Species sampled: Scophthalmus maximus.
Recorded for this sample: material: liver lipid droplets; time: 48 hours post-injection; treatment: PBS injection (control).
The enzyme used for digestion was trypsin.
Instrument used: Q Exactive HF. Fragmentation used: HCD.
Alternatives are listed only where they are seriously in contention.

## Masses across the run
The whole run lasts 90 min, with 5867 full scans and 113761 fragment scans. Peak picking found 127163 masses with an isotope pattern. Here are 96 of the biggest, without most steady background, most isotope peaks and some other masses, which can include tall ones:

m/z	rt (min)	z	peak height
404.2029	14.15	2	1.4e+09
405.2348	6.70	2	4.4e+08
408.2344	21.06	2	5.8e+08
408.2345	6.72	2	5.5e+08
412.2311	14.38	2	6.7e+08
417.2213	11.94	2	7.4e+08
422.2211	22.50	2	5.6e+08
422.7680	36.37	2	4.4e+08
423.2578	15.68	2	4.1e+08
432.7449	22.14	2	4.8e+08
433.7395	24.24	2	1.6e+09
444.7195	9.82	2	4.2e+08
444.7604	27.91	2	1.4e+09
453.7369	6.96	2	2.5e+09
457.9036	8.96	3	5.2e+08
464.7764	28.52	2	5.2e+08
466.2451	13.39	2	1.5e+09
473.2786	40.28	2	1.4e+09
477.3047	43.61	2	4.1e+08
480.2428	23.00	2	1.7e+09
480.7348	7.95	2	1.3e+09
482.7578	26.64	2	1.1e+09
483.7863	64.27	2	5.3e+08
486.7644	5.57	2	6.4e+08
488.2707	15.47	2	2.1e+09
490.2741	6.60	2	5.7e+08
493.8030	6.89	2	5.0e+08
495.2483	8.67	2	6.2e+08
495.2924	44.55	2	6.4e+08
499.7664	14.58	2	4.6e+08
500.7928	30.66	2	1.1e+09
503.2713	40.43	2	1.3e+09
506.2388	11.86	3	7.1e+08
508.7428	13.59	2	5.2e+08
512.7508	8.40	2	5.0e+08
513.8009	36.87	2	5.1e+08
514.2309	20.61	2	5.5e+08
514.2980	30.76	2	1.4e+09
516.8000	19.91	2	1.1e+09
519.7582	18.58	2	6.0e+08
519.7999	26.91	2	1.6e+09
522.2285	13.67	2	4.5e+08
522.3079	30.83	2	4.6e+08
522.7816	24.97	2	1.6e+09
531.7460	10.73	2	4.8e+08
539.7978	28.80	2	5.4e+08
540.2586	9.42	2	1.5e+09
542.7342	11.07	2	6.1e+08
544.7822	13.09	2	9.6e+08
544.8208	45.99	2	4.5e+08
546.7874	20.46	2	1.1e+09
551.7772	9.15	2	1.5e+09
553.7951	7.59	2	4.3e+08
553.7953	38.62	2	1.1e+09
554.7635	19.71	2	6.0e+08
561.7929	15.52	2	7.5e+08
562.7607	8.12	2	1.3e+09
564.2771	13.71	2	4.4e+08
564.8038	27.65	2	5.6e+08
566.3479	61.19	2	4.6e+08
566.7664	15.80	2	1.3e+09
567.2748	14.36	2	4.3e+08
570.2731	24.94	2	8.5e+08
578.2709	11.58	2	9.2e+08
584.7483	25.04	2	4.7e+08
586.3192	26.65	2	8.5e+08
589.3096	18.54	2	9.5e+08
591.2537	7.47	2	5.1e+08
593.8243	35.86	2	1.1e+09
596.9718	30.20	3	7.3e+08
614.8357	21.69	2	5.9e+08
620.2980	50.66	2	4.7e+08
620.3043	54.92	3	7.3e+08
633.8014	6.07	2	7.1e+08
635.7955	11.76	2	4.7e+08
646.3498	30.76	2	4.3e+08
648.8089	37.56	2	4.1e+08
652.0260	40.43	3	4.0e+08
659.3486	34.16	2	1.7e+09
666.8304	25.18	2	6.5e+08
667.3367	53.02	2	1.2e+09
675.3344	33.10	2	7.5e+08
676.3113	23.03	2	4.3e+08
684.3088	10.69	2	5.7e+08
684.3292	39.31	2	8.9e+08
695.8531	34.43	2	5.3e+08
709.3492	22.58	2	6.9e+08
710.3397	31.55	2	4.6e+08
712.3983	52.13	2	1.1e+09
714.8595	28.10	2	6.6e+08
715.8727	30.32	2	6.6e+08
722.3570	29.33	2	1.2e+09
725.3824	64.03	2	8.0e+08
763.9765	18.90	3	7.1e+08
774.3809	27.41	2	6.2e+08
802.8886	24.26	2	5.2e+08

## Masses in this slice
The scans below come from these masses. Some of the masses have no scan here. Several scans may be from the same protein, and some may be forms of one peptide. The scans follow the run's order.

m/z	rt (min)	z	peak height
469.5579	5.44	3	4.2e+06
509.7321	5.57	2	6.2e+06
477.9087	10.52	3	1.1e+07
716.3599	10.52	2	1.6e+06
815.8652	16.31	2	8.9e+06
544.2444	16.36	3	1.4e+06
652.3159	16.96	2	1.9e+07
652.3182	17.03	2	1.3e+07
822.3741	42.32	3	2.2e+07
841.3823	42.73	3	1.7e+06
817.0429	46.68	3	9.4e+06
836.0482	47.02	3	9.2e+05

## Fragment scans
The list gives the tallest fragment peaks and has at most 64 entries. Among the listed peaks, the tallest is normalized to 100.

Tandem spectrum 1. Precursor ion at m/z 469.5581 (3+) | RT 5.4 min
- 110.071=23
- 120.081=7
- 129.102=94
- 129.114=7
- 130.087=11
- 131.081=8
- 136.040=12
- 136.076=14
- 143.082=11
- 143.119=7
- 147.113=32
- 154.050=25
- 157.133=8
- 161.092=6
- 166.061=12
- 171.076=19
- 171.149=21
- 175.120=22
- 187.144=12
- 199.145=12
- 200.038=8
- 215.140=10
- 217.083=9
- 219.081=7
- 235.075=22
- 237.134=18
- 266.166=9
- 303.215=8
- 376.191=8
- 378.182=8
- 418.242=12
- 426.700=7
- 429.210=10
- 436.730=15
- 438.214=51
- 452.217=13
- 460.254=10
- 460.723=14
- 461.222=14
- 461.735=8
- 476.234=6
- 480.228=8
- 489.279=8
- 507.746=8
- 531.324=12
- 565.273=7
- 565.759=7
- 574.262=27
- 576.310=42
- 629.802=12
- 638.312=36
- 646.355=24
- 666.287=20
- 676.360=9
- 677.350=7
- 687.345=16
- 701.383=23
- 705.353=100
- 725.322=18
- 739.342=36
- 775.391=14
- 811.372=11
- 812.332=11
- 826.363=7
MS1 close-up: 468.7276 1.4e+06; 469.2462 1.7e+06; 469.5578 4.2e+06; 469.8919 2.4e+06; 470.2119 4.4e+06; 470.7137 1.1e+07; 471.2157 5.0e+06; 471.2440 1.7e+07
Peptide: MKDEQEDIDRK (very strong, 99%)
From: Calreticulin (LOC118318042, A0A8D2ZVB7)
Peak identities: 129.102 = y1-H2O, 129.114 = R immonium, 130.087 = y1-NH3, 147.113 = y1, 266.166 = y4 2+, 303.215 = y2, 418.242 = y3, 507.746 = y8-H2O 2+, 531.324 = y4, 565.759 = y9-NH3 2+, 574.262 = y9 2+, 629.802 = y10-NH3 2+, 638.312 = y10 2+, 646.355 = y5, 775.391 = y6

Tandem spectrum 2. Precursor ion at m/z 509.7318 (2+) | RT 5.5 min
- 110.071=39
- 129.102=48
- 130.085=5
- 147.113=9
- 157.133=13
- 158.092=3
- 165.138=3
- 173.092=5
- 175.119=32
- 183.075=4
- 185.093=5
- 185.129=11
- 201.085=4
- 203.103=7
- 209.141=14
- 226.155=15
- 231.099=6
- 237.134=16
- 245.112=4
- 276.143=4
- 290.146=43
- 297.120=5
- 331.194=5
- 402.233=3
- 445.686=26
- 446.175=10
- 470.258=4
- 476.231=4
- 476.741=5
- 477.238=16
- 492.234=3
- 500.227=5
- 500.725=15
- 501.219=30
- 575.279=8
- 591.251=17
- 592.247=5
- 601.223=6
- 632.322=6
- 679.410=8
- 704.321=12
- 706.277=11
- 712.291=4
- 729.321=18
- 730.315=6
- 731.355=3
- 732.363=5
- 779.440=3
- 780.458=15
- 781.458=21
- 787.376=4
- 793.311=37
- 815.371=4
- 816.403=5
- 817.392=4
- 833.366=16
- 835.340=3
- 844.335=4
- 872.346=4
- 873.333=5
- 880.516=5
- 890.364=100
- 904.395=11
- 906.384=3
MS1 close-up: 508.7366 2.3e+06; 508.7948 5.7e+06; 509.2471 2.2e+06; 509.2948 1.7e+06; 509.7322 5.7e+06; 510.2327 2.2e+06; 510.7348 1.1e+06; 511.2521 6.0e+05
Peptide: KPSDWDDR (very strong, 99%)
From: Calreticulin (LOC118318042, A0A8D2ZVB7)
Peak identities: 158.092 = y1-NH3, 175.119 = y1, 185.093 = internal-PS, 226.155 = b2, 290.146 = y2, 445.686 = y7 2+, 500.725 = precursor-H2O 2+, 501.219 = precursor-NH3 2+, 591.251 = y4, 601.223 = internal-PSDWD, 706.277 = y5, 712.291 = b6-NH3, 729.321 = b6, 793.311 = y6, 872.346 = y7-H2O, 873.333 = y7-NH3, 890.364 = y7

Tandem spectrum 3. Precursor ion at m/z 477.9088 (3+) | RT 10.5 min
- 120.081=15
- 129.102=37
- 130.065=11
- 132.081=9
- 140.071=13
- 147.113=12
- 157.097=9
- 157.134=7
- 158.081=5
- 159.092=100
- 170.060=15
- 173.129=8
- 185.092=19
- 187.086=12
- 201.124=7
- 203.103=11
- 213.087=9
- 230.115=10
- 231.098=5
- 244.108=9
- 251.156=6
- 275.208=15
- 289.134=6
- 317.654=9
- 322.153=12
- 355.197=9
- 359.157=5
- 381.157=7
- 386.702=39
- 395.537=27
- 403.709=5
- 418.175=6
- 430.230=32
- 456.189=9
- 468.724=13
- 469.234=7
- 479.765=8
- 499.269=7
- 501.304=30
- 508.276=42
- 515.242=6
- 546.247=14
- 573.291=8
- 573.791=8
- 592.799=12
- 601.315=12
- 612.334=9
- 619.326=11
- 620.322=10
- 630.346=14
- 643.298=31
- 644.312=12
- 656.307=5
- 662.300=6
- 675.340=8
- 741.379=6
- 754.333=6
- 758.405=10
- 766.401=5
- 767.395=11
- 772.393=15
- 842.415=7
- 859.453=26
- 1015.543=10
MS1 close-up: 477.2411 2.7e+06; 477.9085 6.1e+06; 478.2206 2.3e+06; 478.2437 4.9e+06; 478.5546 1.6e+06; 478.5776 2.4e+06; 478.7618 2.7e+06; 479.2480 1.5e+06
Peptide: ETWGVTQEPEKK (very strong, 99%)
From: Calreticulin (LOC118318042, A0A8D2ZVB7)
Peak identities: 129.102 = y1-H2O, 147.113 = y1, 157.097 = internal-GV, 159.092 = W immonium, 173.129 = internal-VT-CO, 201.124 = internal-VT, 203.103 = a2, 213.087 = b2-H2O, 230.115 = internal-TQ, 231.098 = b2, 244.108 = internal-WG, 251.156 = y4 2+, 275.208 = y2, 355.197 = internal-PEK, 359.157 = internal-TQE, 430.230 = y7 2+, 456.189 = b4-H2O, 479.765 = y8 2+, 499.269 = y9-H2O 2+, 501.304 = y4, 508.276 = y9 2+, 592.799 = y10-NH3 2+, 601.315 = y10 2+, 612.334 = y5-H2O, 630.346 = y5, 656.307 = b6-H2O, 741.379 = y6-NH3, 758.405 = y6, 859.453 = y7, 1015.543 = y9

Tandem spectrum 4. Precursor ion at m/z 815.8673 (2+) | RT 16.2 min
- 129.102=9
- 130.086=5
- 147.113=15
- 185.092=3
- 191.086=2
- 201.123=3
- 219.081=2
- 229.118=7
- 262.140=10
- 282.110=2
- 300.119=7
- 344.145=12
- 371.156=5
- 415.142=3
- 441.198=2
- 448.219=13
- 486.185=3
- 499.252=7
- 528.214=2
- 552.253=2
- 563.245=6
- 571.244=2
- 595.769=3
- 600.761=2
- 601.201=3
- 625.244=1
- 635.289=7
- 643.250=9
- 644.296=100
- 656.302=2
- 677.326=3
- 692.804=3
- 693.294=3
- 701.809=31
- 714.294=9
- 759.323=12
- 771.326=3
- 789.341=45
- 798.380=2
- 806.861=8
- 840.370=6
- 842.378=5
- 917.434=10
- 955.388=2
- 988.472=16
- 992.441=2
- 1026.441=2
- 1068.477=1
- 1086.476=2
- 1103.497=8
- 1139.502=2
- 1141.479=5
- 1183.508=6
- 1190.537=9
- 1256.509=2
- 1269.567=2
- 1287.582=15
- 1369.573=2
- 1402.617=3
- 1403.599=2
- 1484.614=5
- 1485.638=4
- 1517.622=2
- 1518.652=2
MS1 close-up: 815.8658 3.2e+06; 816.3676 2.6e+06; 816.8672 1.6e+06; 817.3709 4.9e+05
Peptide: IDDPSDAKPEDWDK (very strong, 99%)
From: Calreticulin (LOC118318042, A0A8D2ZVB7)
Peak identities: 129.102 = y1-H2O, 130.086 = y1-NH3, 147.113 = y1, 185.092 = internal-PS, 201.123 = a2, 229.118 = b2, 262.140 = y2, 282.110 = internal-DPS-H2O, 300.119 = internal-DPS, 344.145 = b3, 371.156 = internal-PSDA, 441.198 = b4, 448.219 = y3, 499.252 = internal-PSDAK, 552.253 = y9 2+, 563.245 = y4, 595.769 = y10 2+, 625.244 = b6-H2O, 635.289 = y11-H2O 2+, 643.250 = b6, 644.296 = y11 2+, 692.804 = y12-H2O 2+, 693.294 = y12-NH3 2+, 701.809 = y12 2+, 714.294 = b7, 759.323 = y13 2+, 771.326 = y6-H2O, 789.341 = y6, 806.861 = precursor-H2O 2+, 917.434 = y7, 988.472 = y8, 1068.477 = b10, 1086.476 = y9-NH3, 1103.497 = y9, 1183.508 = b11, 1190.537 = y10, 1269.567 = y11-H2O, 1287.582 = y11, 1402.617 = y12, 1484.614 = b13

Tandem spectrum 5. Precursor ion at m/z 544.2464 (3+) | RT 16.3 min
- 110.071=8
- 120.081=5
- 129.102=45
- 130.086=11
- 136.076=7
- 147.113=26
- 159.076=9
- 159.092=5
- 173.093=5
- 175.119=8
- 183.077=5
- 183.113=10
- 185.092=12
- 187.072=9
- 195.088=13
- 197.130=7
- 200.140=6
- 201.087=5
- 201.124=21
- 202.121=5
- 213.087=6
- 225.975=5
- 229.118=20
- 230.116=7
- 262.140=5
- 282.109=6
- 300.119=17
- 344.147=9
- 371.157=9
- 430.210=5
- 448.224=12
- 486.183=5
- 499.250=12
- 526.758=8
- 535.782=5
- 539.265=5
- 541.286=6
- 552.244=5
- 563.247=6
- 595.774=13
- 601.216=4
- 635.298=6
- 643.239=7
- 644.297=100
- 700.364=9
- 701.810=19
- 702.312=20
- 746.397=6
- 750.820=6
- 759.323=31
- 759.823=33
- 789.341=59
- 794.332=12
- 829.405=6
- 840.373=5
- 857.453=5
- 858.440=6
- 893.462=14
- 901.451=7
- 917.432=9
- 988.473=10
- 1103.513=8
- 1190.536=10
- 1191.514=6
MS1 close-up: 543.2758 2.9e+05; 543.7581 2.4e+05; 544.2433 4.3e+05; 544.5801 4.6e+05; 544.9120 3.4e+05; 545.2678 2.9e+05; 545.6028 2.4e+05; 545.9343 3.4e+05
Same neutral mass as scan 4, in a different charge state and at about the same time. The peaks in common include that scan's y7, y8, y9, y10, y10 2+, y11 2+, y12 2+ and y13 2+.
Peptide: IDDPSDAKPEDWDK (very strong, 99%)
From: Calreticulin (LOC118318042, A0A8D2ZVB7)
Peak identities: 129.102 = y1-H2O, 130.086 = y1-NH3, 147.113 = y1, 159.076 = internal-DA-CO, 159.092 = W immonium, 185.092 = internal-PS, 187.072 = internal-DA, 200.140 = internal-AK, 201.124 = a2, 213.087 = internal-DP, 229.118 = b2, 262.140 = y2, 282.109 = internal-DPS-H2O, 300.119 = internal-DPS, 344.147 = b3, 371.157 = internal-PSDA, 430.210 = y3-H2O, 448.224 = y3, 499.250 = internal-PSDAK, 563.247 = y4, 595.774 = y10 2+, 635.298 = y11-H2O 2+, 643.239 = internal-PEDWD, 644.297 = y11 2+, 701.810 = y12 2+, 702.312 = y12 2+ isotope, 750.820 = y13-NH3 2+, 759.323 = y13 2+, 759.823 = y13 2+ isotope, 789.341 = y6, 917.432 = y7, 988.473 = y8, 1103.513 = y9, 1190.536 = y10

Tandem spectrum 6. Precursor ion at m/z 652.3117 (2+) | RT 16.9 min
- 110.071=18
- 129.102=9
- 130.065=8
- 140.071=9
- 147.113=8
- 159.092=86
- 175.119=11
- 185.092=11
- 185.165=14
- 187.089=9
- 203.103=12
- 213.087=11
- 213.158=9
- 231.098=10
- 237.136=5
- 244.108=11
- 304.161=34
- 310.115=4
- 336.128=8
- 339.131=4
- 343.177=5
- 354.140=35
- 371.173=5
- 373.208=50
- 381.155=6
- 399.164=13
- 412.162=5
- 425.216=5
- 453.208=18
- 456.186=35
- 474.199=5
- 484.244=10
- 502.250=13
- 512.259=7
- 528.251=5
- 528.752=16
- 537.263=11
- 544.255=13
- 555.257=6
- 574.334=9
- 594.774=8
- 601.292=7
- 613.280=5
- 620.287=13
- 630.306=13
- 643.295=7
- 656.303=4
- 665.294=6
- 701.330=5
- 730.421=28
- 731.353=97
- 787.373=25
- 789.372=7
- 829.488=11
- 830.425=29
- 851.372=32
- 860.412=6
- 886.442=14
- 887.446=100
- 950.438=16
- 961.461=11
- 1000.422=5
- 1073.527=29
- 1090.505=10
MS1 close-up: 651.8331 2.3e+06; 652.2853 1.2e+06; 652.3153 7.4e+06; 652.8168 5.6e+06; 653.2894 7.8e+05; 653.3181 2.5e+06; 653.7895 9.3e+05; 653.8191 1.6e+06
Against scan 3, this peptide measures about 128.10 Da lighter. Shared peaks include that scan's b2 and y1. Shifted by that mass: that scan's y4 to 373.208 (y3 here), y5 to 502.250 (y4 here), y6 to 630.306 (y5 here), y7 to 731.353 (y6 here), y9 to 887.446 (y8 here).
Peptide: ETWGVTQEPEK (very strong, 99%)
From: Calreticulin (LOC118318042, A0A8D2ZVB7)
Peak identities: 129.102 = y1-H2O, 147.113 = y1, 159.092 = W immonium, 203.103 = a2, 213.087 = b2-H2O, 231.098 = b2, 244.108 = internal-WG, 343.177 = internal-WGV, 373.208 = y3, 399.164 = b3-H2O, 456.186 = b4-H2O, 474.199 = b4, 484.244 = y4-H2O, 502.250 = y4, 528.752 = y9-NH3 2+, 537.263 = y9 2+, 555.257 = b5-H2O, 613.280 = y5-NH3, 630.306 = y5, 656.303 = b6-H2O, 731.353 = y6, 830.425 = y7, 887.446 = y8, 1073.527 = y9
Likely co-fragmented peptide: DTHVWM(ox)VDER, 2+, precursor 652.29. Ions: 175.119 = y1, 304.161 = y2, 354.140 = b3, 453.208 = b4, 665.294 = y5, 851.372 = y6, 950.438 = y7, 1000.422 = b8

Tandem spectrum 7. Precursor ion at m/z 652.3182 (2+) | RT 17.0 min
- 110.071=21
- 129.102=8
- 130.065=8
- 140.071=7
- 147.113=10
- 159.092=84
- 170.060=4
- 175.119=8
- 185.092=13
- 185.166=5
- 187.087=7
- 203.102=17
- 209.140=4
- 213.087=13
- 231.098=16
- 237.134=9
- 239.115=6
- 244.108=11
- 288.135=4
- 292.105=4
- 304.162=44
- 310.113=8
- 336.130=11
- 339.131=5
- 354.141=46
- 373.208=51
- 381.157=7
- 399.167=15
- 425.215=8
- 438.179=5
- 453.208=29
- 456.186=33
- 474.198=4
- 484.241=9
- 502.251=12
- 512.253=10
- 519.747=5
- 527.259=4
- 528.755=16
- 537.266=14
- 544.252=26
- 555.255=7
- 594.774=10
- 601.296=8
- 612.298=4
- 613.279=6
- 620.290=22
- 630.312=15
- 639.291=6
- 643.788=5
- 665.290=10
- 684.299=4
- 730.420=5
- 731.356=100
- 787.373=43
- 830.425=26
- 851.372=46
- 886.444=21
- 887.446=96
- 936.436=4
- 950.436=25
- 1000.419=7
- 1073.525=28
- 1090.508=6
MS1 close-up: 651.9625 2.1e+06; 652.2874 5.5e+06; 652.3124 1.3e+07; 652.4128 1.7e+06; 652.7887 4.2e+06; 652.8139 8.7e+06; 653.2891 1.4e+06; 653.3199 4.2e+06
Same precursor as scan 6 and at about the same time. The peaks in common include scan 6's y3, y4, y5, y6, y7, y8, y9 and y9 2+.
Peptide: ETWGVTQEPEK (strong, 90%)
From: Calreticulin (LOC118318042, A0A8D2ZVB7)
Peak identities: 129.102 = y1-H2O, 147.113 = y1, 159.092 = W immonium, 203.102 = a2, 213.087 = b2-H2O, 231.098 = b2, 244.108 = internal-WG, 288.135 = internal-TW, 373.208 = y3, 399.167 = b3-H2O, 456.186 = b4-H2O, 474.198 = b4, 484.241 = y4-H2O, 502.251 = y4, 528.755 = y9-NH3 2+, 537.266 = y9 2+, 555.255 = b5-H2O, 612.298 = y5-H2O, 613.279 = y5-NH3, 630.312 = y5, 731.356 = y6, 830.425 = y7, 887.446 = y8, 1073.525 = y9
Likely co-fragmented peptide: DTHVWM(ox)VDER, 2+, precursor 652.29. Ions: 175.119 = y1, 304.162 = y2, 354.141 = b3, 453.208 = b4, 639.291 = b5, 665.290 = y5, 851.372 = y6, 950.436 = y7, 1000.419 = b8

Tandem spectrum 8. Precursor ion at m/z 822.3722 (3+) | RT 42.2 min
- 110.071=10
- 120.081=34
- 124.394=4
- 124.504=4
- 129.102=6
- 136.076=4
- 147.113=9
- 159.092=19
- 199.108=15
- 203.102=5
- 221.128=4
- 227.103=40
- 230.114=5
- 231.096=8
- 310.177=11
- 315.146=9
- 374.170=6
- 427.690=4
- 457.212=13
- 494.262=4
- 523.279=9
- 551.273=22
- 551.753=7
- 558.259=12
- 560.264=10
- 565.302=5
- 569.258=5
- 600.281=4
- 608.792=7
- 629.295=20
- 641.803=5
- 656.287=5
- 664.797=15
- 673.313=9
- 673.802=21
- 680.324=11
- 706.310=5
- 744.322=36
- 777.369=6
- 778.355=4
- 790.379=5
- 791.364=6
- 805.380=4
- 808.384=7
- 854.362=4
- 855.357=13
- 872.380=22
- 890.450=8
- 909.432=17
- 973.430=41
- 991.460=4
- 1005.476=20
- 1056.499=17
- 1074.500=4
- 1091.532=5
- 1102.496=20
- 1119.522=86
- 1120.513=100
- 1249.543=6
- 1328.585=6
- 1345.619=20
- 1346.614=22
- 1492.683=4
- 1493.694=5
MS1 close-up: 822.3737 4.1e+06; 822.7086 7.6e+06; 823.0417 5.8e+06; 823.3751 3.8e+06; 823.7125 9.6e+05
Peptide: GAWVHPEIDNPEFTQDATM(ox)YK (very strong, 99%)
From: Calreticulin (LOC118318042, A0A8D2ZVB7)
Peak identities: 110.071 = H immonium, 120.081 = F immonium, 129.102 = y1-H2O, 136.076 = Y immonium, 147.113 = y1, 159.092 = W immonium, 199.108 = internal-PE-CO, 227.103 = internal-PE, 230.114 = internal-TQ, 310.177 = y2, 315.146 = b3, 374.170 = internal-PEF, 427.690 = y7-H2O 2+, 457.212 = y3, 494.262 = y4-CH4SO, 523.279 = a5, 551.273 = b5, 551.753 = b10-NH3 2+, 558.259 = y4, 560.264 = b10 2+, 565.302 = y5-CH4SO, 569.258 = internal-PEIDN, 600.281 = b11-NH3 2+, 608.792 = b11 2+, 629.295 = y5, 641.803 = y11-CH4SO 2+, 664.797 = b12-NH3 2+, 673.313 = b12 2+, 673.802 = y11 2+, 680.324 = y6-CH4SO, 744.322 = y6, 777.369 = b7, 808.384 = y7-CH4SO, 855.357 = y7-NH3, 872.380 = y7, 890.450 = b8, 909.432 = y8-CH4SO, 973.430 = y8, 1005.476 = b9, 1056.499 = y9-CH4SO, 1091.532 = a10, 1102.496 = b10-NH3, 1119.522 = b10, 1249.543 = y10, 1328.585 = b12-NH3, 1345.619 = b12, 1346.614 = b12 isotope, 1492.683 = b13, 1493.694 = b13 isotope

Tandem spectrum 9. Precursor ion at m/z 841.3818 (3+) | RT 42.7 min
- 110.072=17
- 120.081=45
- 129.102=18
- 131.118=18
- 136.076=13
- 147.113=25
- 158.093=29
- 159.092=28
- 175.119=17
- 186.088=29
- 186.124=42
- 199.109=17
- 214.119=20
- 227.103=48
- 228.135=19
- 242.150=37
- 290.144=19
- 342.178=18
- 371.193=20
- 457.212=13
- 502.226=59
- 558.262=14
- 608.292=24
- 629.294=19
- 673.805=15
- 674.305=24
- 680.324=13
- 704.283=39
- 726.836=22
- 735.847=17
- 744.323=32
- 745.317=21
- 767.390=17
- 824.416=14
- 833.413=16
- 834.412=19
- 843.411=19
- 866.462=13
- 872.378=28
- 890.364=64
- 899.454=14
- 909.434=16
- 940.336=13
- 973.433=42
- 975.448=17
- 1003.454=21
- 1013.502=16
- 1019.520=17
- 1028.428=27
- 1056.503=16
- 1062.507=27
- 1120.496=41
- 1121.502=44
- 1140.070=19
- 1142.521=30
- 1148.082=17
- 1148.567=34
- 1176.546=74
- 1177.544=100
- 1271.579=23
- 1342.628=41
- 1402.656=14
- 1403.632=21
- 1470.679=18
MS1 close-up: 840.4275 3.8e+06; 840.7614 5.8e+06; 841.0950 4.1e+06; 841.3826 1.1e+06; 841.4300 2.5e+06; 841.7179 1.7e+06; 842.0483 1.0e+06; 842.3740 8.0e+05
Peptide: (cam)-GAWVHPEIDNPEFTQDATM(ox)YK (very weak, 35%); alternatively GAWVH(cam)PEIDNPEFTQDATM(ox)YK (very weak, 20%)
The site of the modification is ambiguous.
From: Calreticulin (LOC118318042, A0A8D2ZVB7), if the peptide is right
Peak identities, assuming the first: 110.072 = H immonium, 120.081 = F immonium, 129.102 = y1-H2O, 136.076 = Y immonium, 147.113 = y1, 158.093 = a2, 159.092 = W immonium, 186.088 = b2, 457.212 = y3, 558.262 = y4, 608.292 = b5, 629.294 = y5, 673.805 = y11 2+, 680.324 = y6-CH4SO, 744.323 = y6, 872.378 = y7, 909.434 = y8-CH4SO, 973.433 = y8, 1056.503 = y9-CH4SO, 1062.507 = b9, 1120.496 = y9, 1121.502 = y9 isotope, 1176.546 = b10, 1177.544 = b10 isotope, 1402.656 = b12

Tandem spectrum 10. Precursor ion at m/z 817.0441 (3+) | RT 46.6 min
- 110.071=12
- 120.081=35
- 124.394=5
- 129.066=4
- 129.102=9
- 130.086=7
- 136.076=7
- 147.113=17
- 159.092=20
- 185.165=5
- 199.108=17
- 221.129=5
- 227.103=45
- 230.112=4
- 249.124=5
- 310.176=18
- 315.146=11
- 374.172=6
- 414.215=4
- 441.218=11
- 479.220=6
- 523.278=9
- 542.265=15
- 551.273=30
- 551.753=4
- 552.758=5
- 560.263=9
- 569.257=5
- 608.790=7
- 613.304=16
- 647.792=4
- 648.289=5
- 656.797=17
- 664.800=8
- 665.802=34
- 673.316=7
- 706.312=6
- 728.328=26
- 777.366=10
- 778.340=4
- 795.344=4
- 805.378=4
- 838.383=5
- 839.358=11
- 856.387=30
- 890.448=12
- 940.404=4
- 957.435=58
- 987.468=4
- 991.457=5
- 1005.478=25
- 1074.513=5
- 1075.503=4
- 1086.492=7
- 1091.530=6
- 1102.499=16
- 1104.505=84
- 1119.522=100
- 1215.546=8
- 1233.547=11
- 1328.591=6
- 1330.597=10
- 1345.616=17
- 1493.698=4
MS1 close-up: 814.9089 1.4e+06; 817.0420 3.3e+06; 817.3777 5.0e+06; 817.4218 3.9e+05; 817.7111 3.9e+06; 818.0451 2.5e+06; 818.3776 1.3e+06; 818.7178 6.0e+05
Compared with scan 8, the neutral mass is about 15.98 Da lighter. Shared peaks include that scan's b9, b10, b10 2+, b11 2+, b12, b12 2+, y1 and y2. Shifted by that mass: that scan's y3 to 441.218, y4 to 542.265, y5 to 613.304, y6 to 728.328, y7 to 856.387.
Peptide: GAWVHPEIDNPEFTQDATMYK (very strong, 99%)
From: Calreticulin (LOC118318042, A0A8D2ZVB7)
Peak identities: 110.071 = H immonium, 120.081 = F immonium, 129.066 = b2, 129.102 = y1-H2O, 130.086 = y1-NH3, 136.076 = Y immonium, 147.113 = y1, 159.092 = W immonium, 199.108 = internal-PE-CO, 221.129 = internal-FT-CO, 227.103 = internal-PE, 230.112 = internal-TQ, 249.124 = internal-FT, 310.176 = y2, 315.146 = b3, 374.172 = internal-PEF, 414.215 = b4, 441.218 = y3, 479.220 = y8 2+, 523.278 = a5, 542.265 = y4, 551.273 = b5, 551.753 = b10-NH3 2+, 552.758 = y9 2+, 560.263 = b10 2+, 569.257 = internal-PEIDN, 608.790 = b11 2+, 613.304 = y5, 656.797 = y11-H2O 2+, 664.800 = b12-NH3 2+, 665.802 = y11 2+, 673.316 = b12 2+, 728.328 = y6, 777.366 = b7, 838.383 = y7-H2O, 839.358 = y7-NH3, 856.387 = y7, 890.448 = b8, 940.404 = y8-NH3, 957.435 = y8, 987.468 = b9-H2O, 1005.478 = b9, 1086.492 = y9-H2O, 1091.530 = a10, 1102.499 = b10-NH3, 1104.505 = y9, 1119.522 = b10, 1215.546 = y10-H2O, 1233.547 = y10, 1328.591 = b12-NH3, 1330.597 = y11, 1345.616 = b12

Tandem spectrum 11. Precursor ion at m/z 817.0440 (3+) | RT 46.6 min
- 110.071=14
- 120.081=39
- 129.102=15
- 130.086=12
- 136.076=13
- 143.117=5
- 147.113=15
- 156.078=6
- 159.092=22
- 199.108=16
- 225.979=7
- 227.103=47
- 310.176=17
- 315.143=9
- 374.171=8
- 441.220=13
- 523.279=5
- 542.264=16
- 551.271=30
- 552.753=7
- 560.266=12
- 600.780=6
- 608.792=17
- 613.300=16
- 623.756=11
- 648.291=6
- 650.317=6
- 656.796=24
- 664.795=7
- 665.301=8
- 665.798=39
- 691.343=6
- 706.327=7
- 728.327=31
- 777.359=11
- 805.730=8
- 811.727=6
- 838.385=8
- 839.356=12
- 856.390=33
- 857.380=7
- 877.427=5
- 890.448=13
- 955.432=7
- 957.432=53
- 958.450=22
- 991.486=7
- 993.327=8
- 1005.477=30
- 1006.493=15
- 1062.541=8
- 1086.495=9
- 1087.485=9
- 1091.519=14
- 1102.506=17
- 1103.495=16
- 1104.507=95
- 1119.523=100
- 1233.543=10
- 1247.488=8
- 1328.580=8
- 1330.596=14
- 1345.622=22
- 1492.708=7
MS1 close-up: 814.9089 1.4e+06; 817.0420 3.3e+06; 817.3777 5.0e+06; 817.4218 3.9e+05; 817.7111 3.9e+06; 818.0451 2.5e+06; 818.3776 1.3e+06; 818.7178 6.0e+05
The same precursor as scan 10 and at about the same time. The peaks in common include that scan's y6, y7, y8, y9, y9 2+, y10, y11 and y11 2+.
Peptide: GAWVHPEIDNPEFTQDATMYK (very strong, 99%)
From: Calreticulin (LOC118318042, A0A8D2ZVB7)
Peak identities: 110.071 = H immonium, 120.081 = F immonium, 129.102 = y1-H2O, 130.086 = y1-NH3, 136.076 = Y immonium, 147.113 = y1, 159.092 = W immonium, 199.108 = internal-PE-CO, 227.103 = internal-PE, 310.176 = y2, 315.143 = b3, 374.171 = internal-PEF, 441.220 = y3, 523.279 = a5, 542.264 = y4, 551.271 = b5, 552.753 = y9 2+, 560.266 = b10 2+, 608.792 = b11 2+, 613.300 = y5, 656.796 = y11-H2O 2+, 664.795 = b12-NH3 2+, 665.301 = b12-NH3 2+ isotope, 665.798 = y11 2+, 728.327 = y6, 777.359 = b7, 838.385 = y7-H2O, 839.356 = y7-NH3, 856.390 = y7, 890.448 = b8, 957.432 = y8, 1005.477 = b9, 1086.495 = y9-H2O, 1087.485 = y9-NH3, 1091.519 = a10, 1102.506 = b10-NH3, 1104.507 = y9, 1119.523 = b10, 1233.543 = y10, 1328.580 = b12-NH3, 1330.596 = y11, 1345.622 = b12

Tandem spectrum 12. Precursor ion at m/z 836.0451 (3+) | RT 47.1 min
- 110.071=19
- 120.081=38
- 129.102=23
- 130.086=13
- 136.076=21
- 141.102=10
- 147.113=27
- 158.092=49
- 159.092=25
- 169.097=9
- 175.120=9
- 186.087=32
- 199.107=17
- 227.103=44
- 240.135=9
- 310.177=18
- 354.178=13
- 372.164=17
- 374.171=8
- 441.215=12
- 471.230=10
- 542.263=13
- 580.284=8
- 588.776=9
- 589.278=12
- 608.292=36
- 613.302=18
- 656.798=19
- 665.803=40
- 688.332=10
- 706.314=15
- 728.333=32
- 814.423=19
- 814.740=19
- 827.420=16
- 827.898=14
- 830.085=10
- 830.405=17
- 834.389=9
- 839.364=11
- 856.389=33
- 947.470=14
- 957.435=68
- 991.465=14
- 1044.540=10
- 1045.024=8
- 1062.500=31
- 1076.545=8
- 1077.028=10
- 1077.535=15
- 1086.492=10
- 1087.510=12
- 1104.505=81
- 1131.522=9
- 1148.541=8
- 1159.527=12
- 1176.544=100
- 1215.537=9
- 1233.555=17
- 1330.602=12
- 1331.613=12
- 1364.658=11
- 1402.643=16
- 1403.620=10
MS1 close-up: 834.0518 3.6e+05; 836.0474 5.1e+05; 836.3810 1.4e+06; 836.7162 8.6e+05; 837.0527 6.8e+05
Against scan 10, this peptide measures about 57.00 Da heavier. Shared peaks include that scan's y5, y6, y7, y8, y9, y10, y11 and y11 2+. Moved by the same mass, divided by the ion's charge: scan 10's b4 to 471.230, b8 to 947.470, b9 to 1062.500, b10 to 1176.544, b10 2+ to 588.776.
Peptide: (cam)-GAWVHPEIDNPEFTQDATMYK (moderate, 65%)
From: Calreticulin (LOC118318042, A0A8D2ZVB7), if the peptide is right
Peak identities: 110.071 = H immonium, 120.081 = F immonium, 129.102 = y1-H2O, 130.086 = y1-NH3, 136.076 = Y immonium, 147.113 = y1, 158.092 = a2, 159.092 = W immonium, 186.087 = b2, 199.107 = internal-PE-CO, 227.103 = internal-PE, 310.177 = y2, 372.164 = b3, 374.171 = internal-PEF, 441.215 = y3, 471.230 = b4, 542.263 = y4, 588.776 = b10 2+, 589.278 = b10 2+ isotope, 608.292 = b5, 613.302 = y5, 656.798 = y11-H2O 2+, 665.803 = y11 2+, 728.333 = y6, 834.389 = b7, 839.364 = y7-NH3, 856.389 = y7, 947.470 = b8, 957.435 = y8, 1062.500 = b9, 1086.492 = y9-H2O, 1104.505 = y9, 1148.541 = a10, 1159.527 = b10-NH3, 1176.544 = b10, 1215.537 = y10-H2O, 1233.555 = y10, 1330.602 = y11, 1331.613 = y11 isotope, 1402.643 = b12

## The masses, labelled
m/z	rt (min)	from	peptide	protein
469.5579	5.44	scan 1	MKDEQEDIDRK	Calreticulin (A0A8D2ZVB7)
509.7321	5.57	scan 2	KPSDWDDR	Calreticulin (A0A8D2ZVB7)
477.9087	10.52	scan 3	ETWGVTQEPEKK	Calreticulin (A0A8D2ZVB7)
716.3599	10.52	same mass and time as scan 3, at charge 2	ETWGVTQEPEKK	Calreticulin (A0A8D2ZVB7)
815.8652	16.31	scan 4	IDDPSDAKPEDWDK	Calreticulin (A0A8D2ZVB7)
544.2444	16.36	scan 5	IDDPSDAKPEDWDK	Calreticulin (A0A8D2ZVB7)
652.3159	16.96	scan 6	ETWGVTQEPEK	Calreticulin (A0A8D2ZVB7)
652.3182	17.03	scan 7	ETWGVTQEPEK	Calreticulin (A0A8D2ZVB7)
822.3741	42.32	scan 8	GAWVHPEIDNPEFTQDATM(ox)YK	Calreticulin (A0A8D2ZVB7)
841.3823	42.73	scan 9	(cam)-GAWVHPEIDNPEFTQDATM(ox)YK (only a guess)	Calreticulin (A0A8D2ZVB7), if the peptide is right
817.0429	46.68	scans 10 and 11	GAWVHPEIDNPEFTQDATMYK	Calreticulin (A0A8D2ZVB7)
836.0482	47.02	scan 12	(cam)-GAWVHPEIDNPEFTQDATMYK (uncertain)	Calreticulin (A0A8D2ZVB7), if the peptide is right

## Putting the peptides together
- Scans 1, 2, 3, 4, 5, 6, 7, 8, 10 and 11: 6 peptides of Calreticulin (LOC118318042, A0A8D2ZVB7). These scans cover residues 276-283, 286-299, 348-368 and 406-428 of its 490 residues. Scans 9 and 12 may belong here too.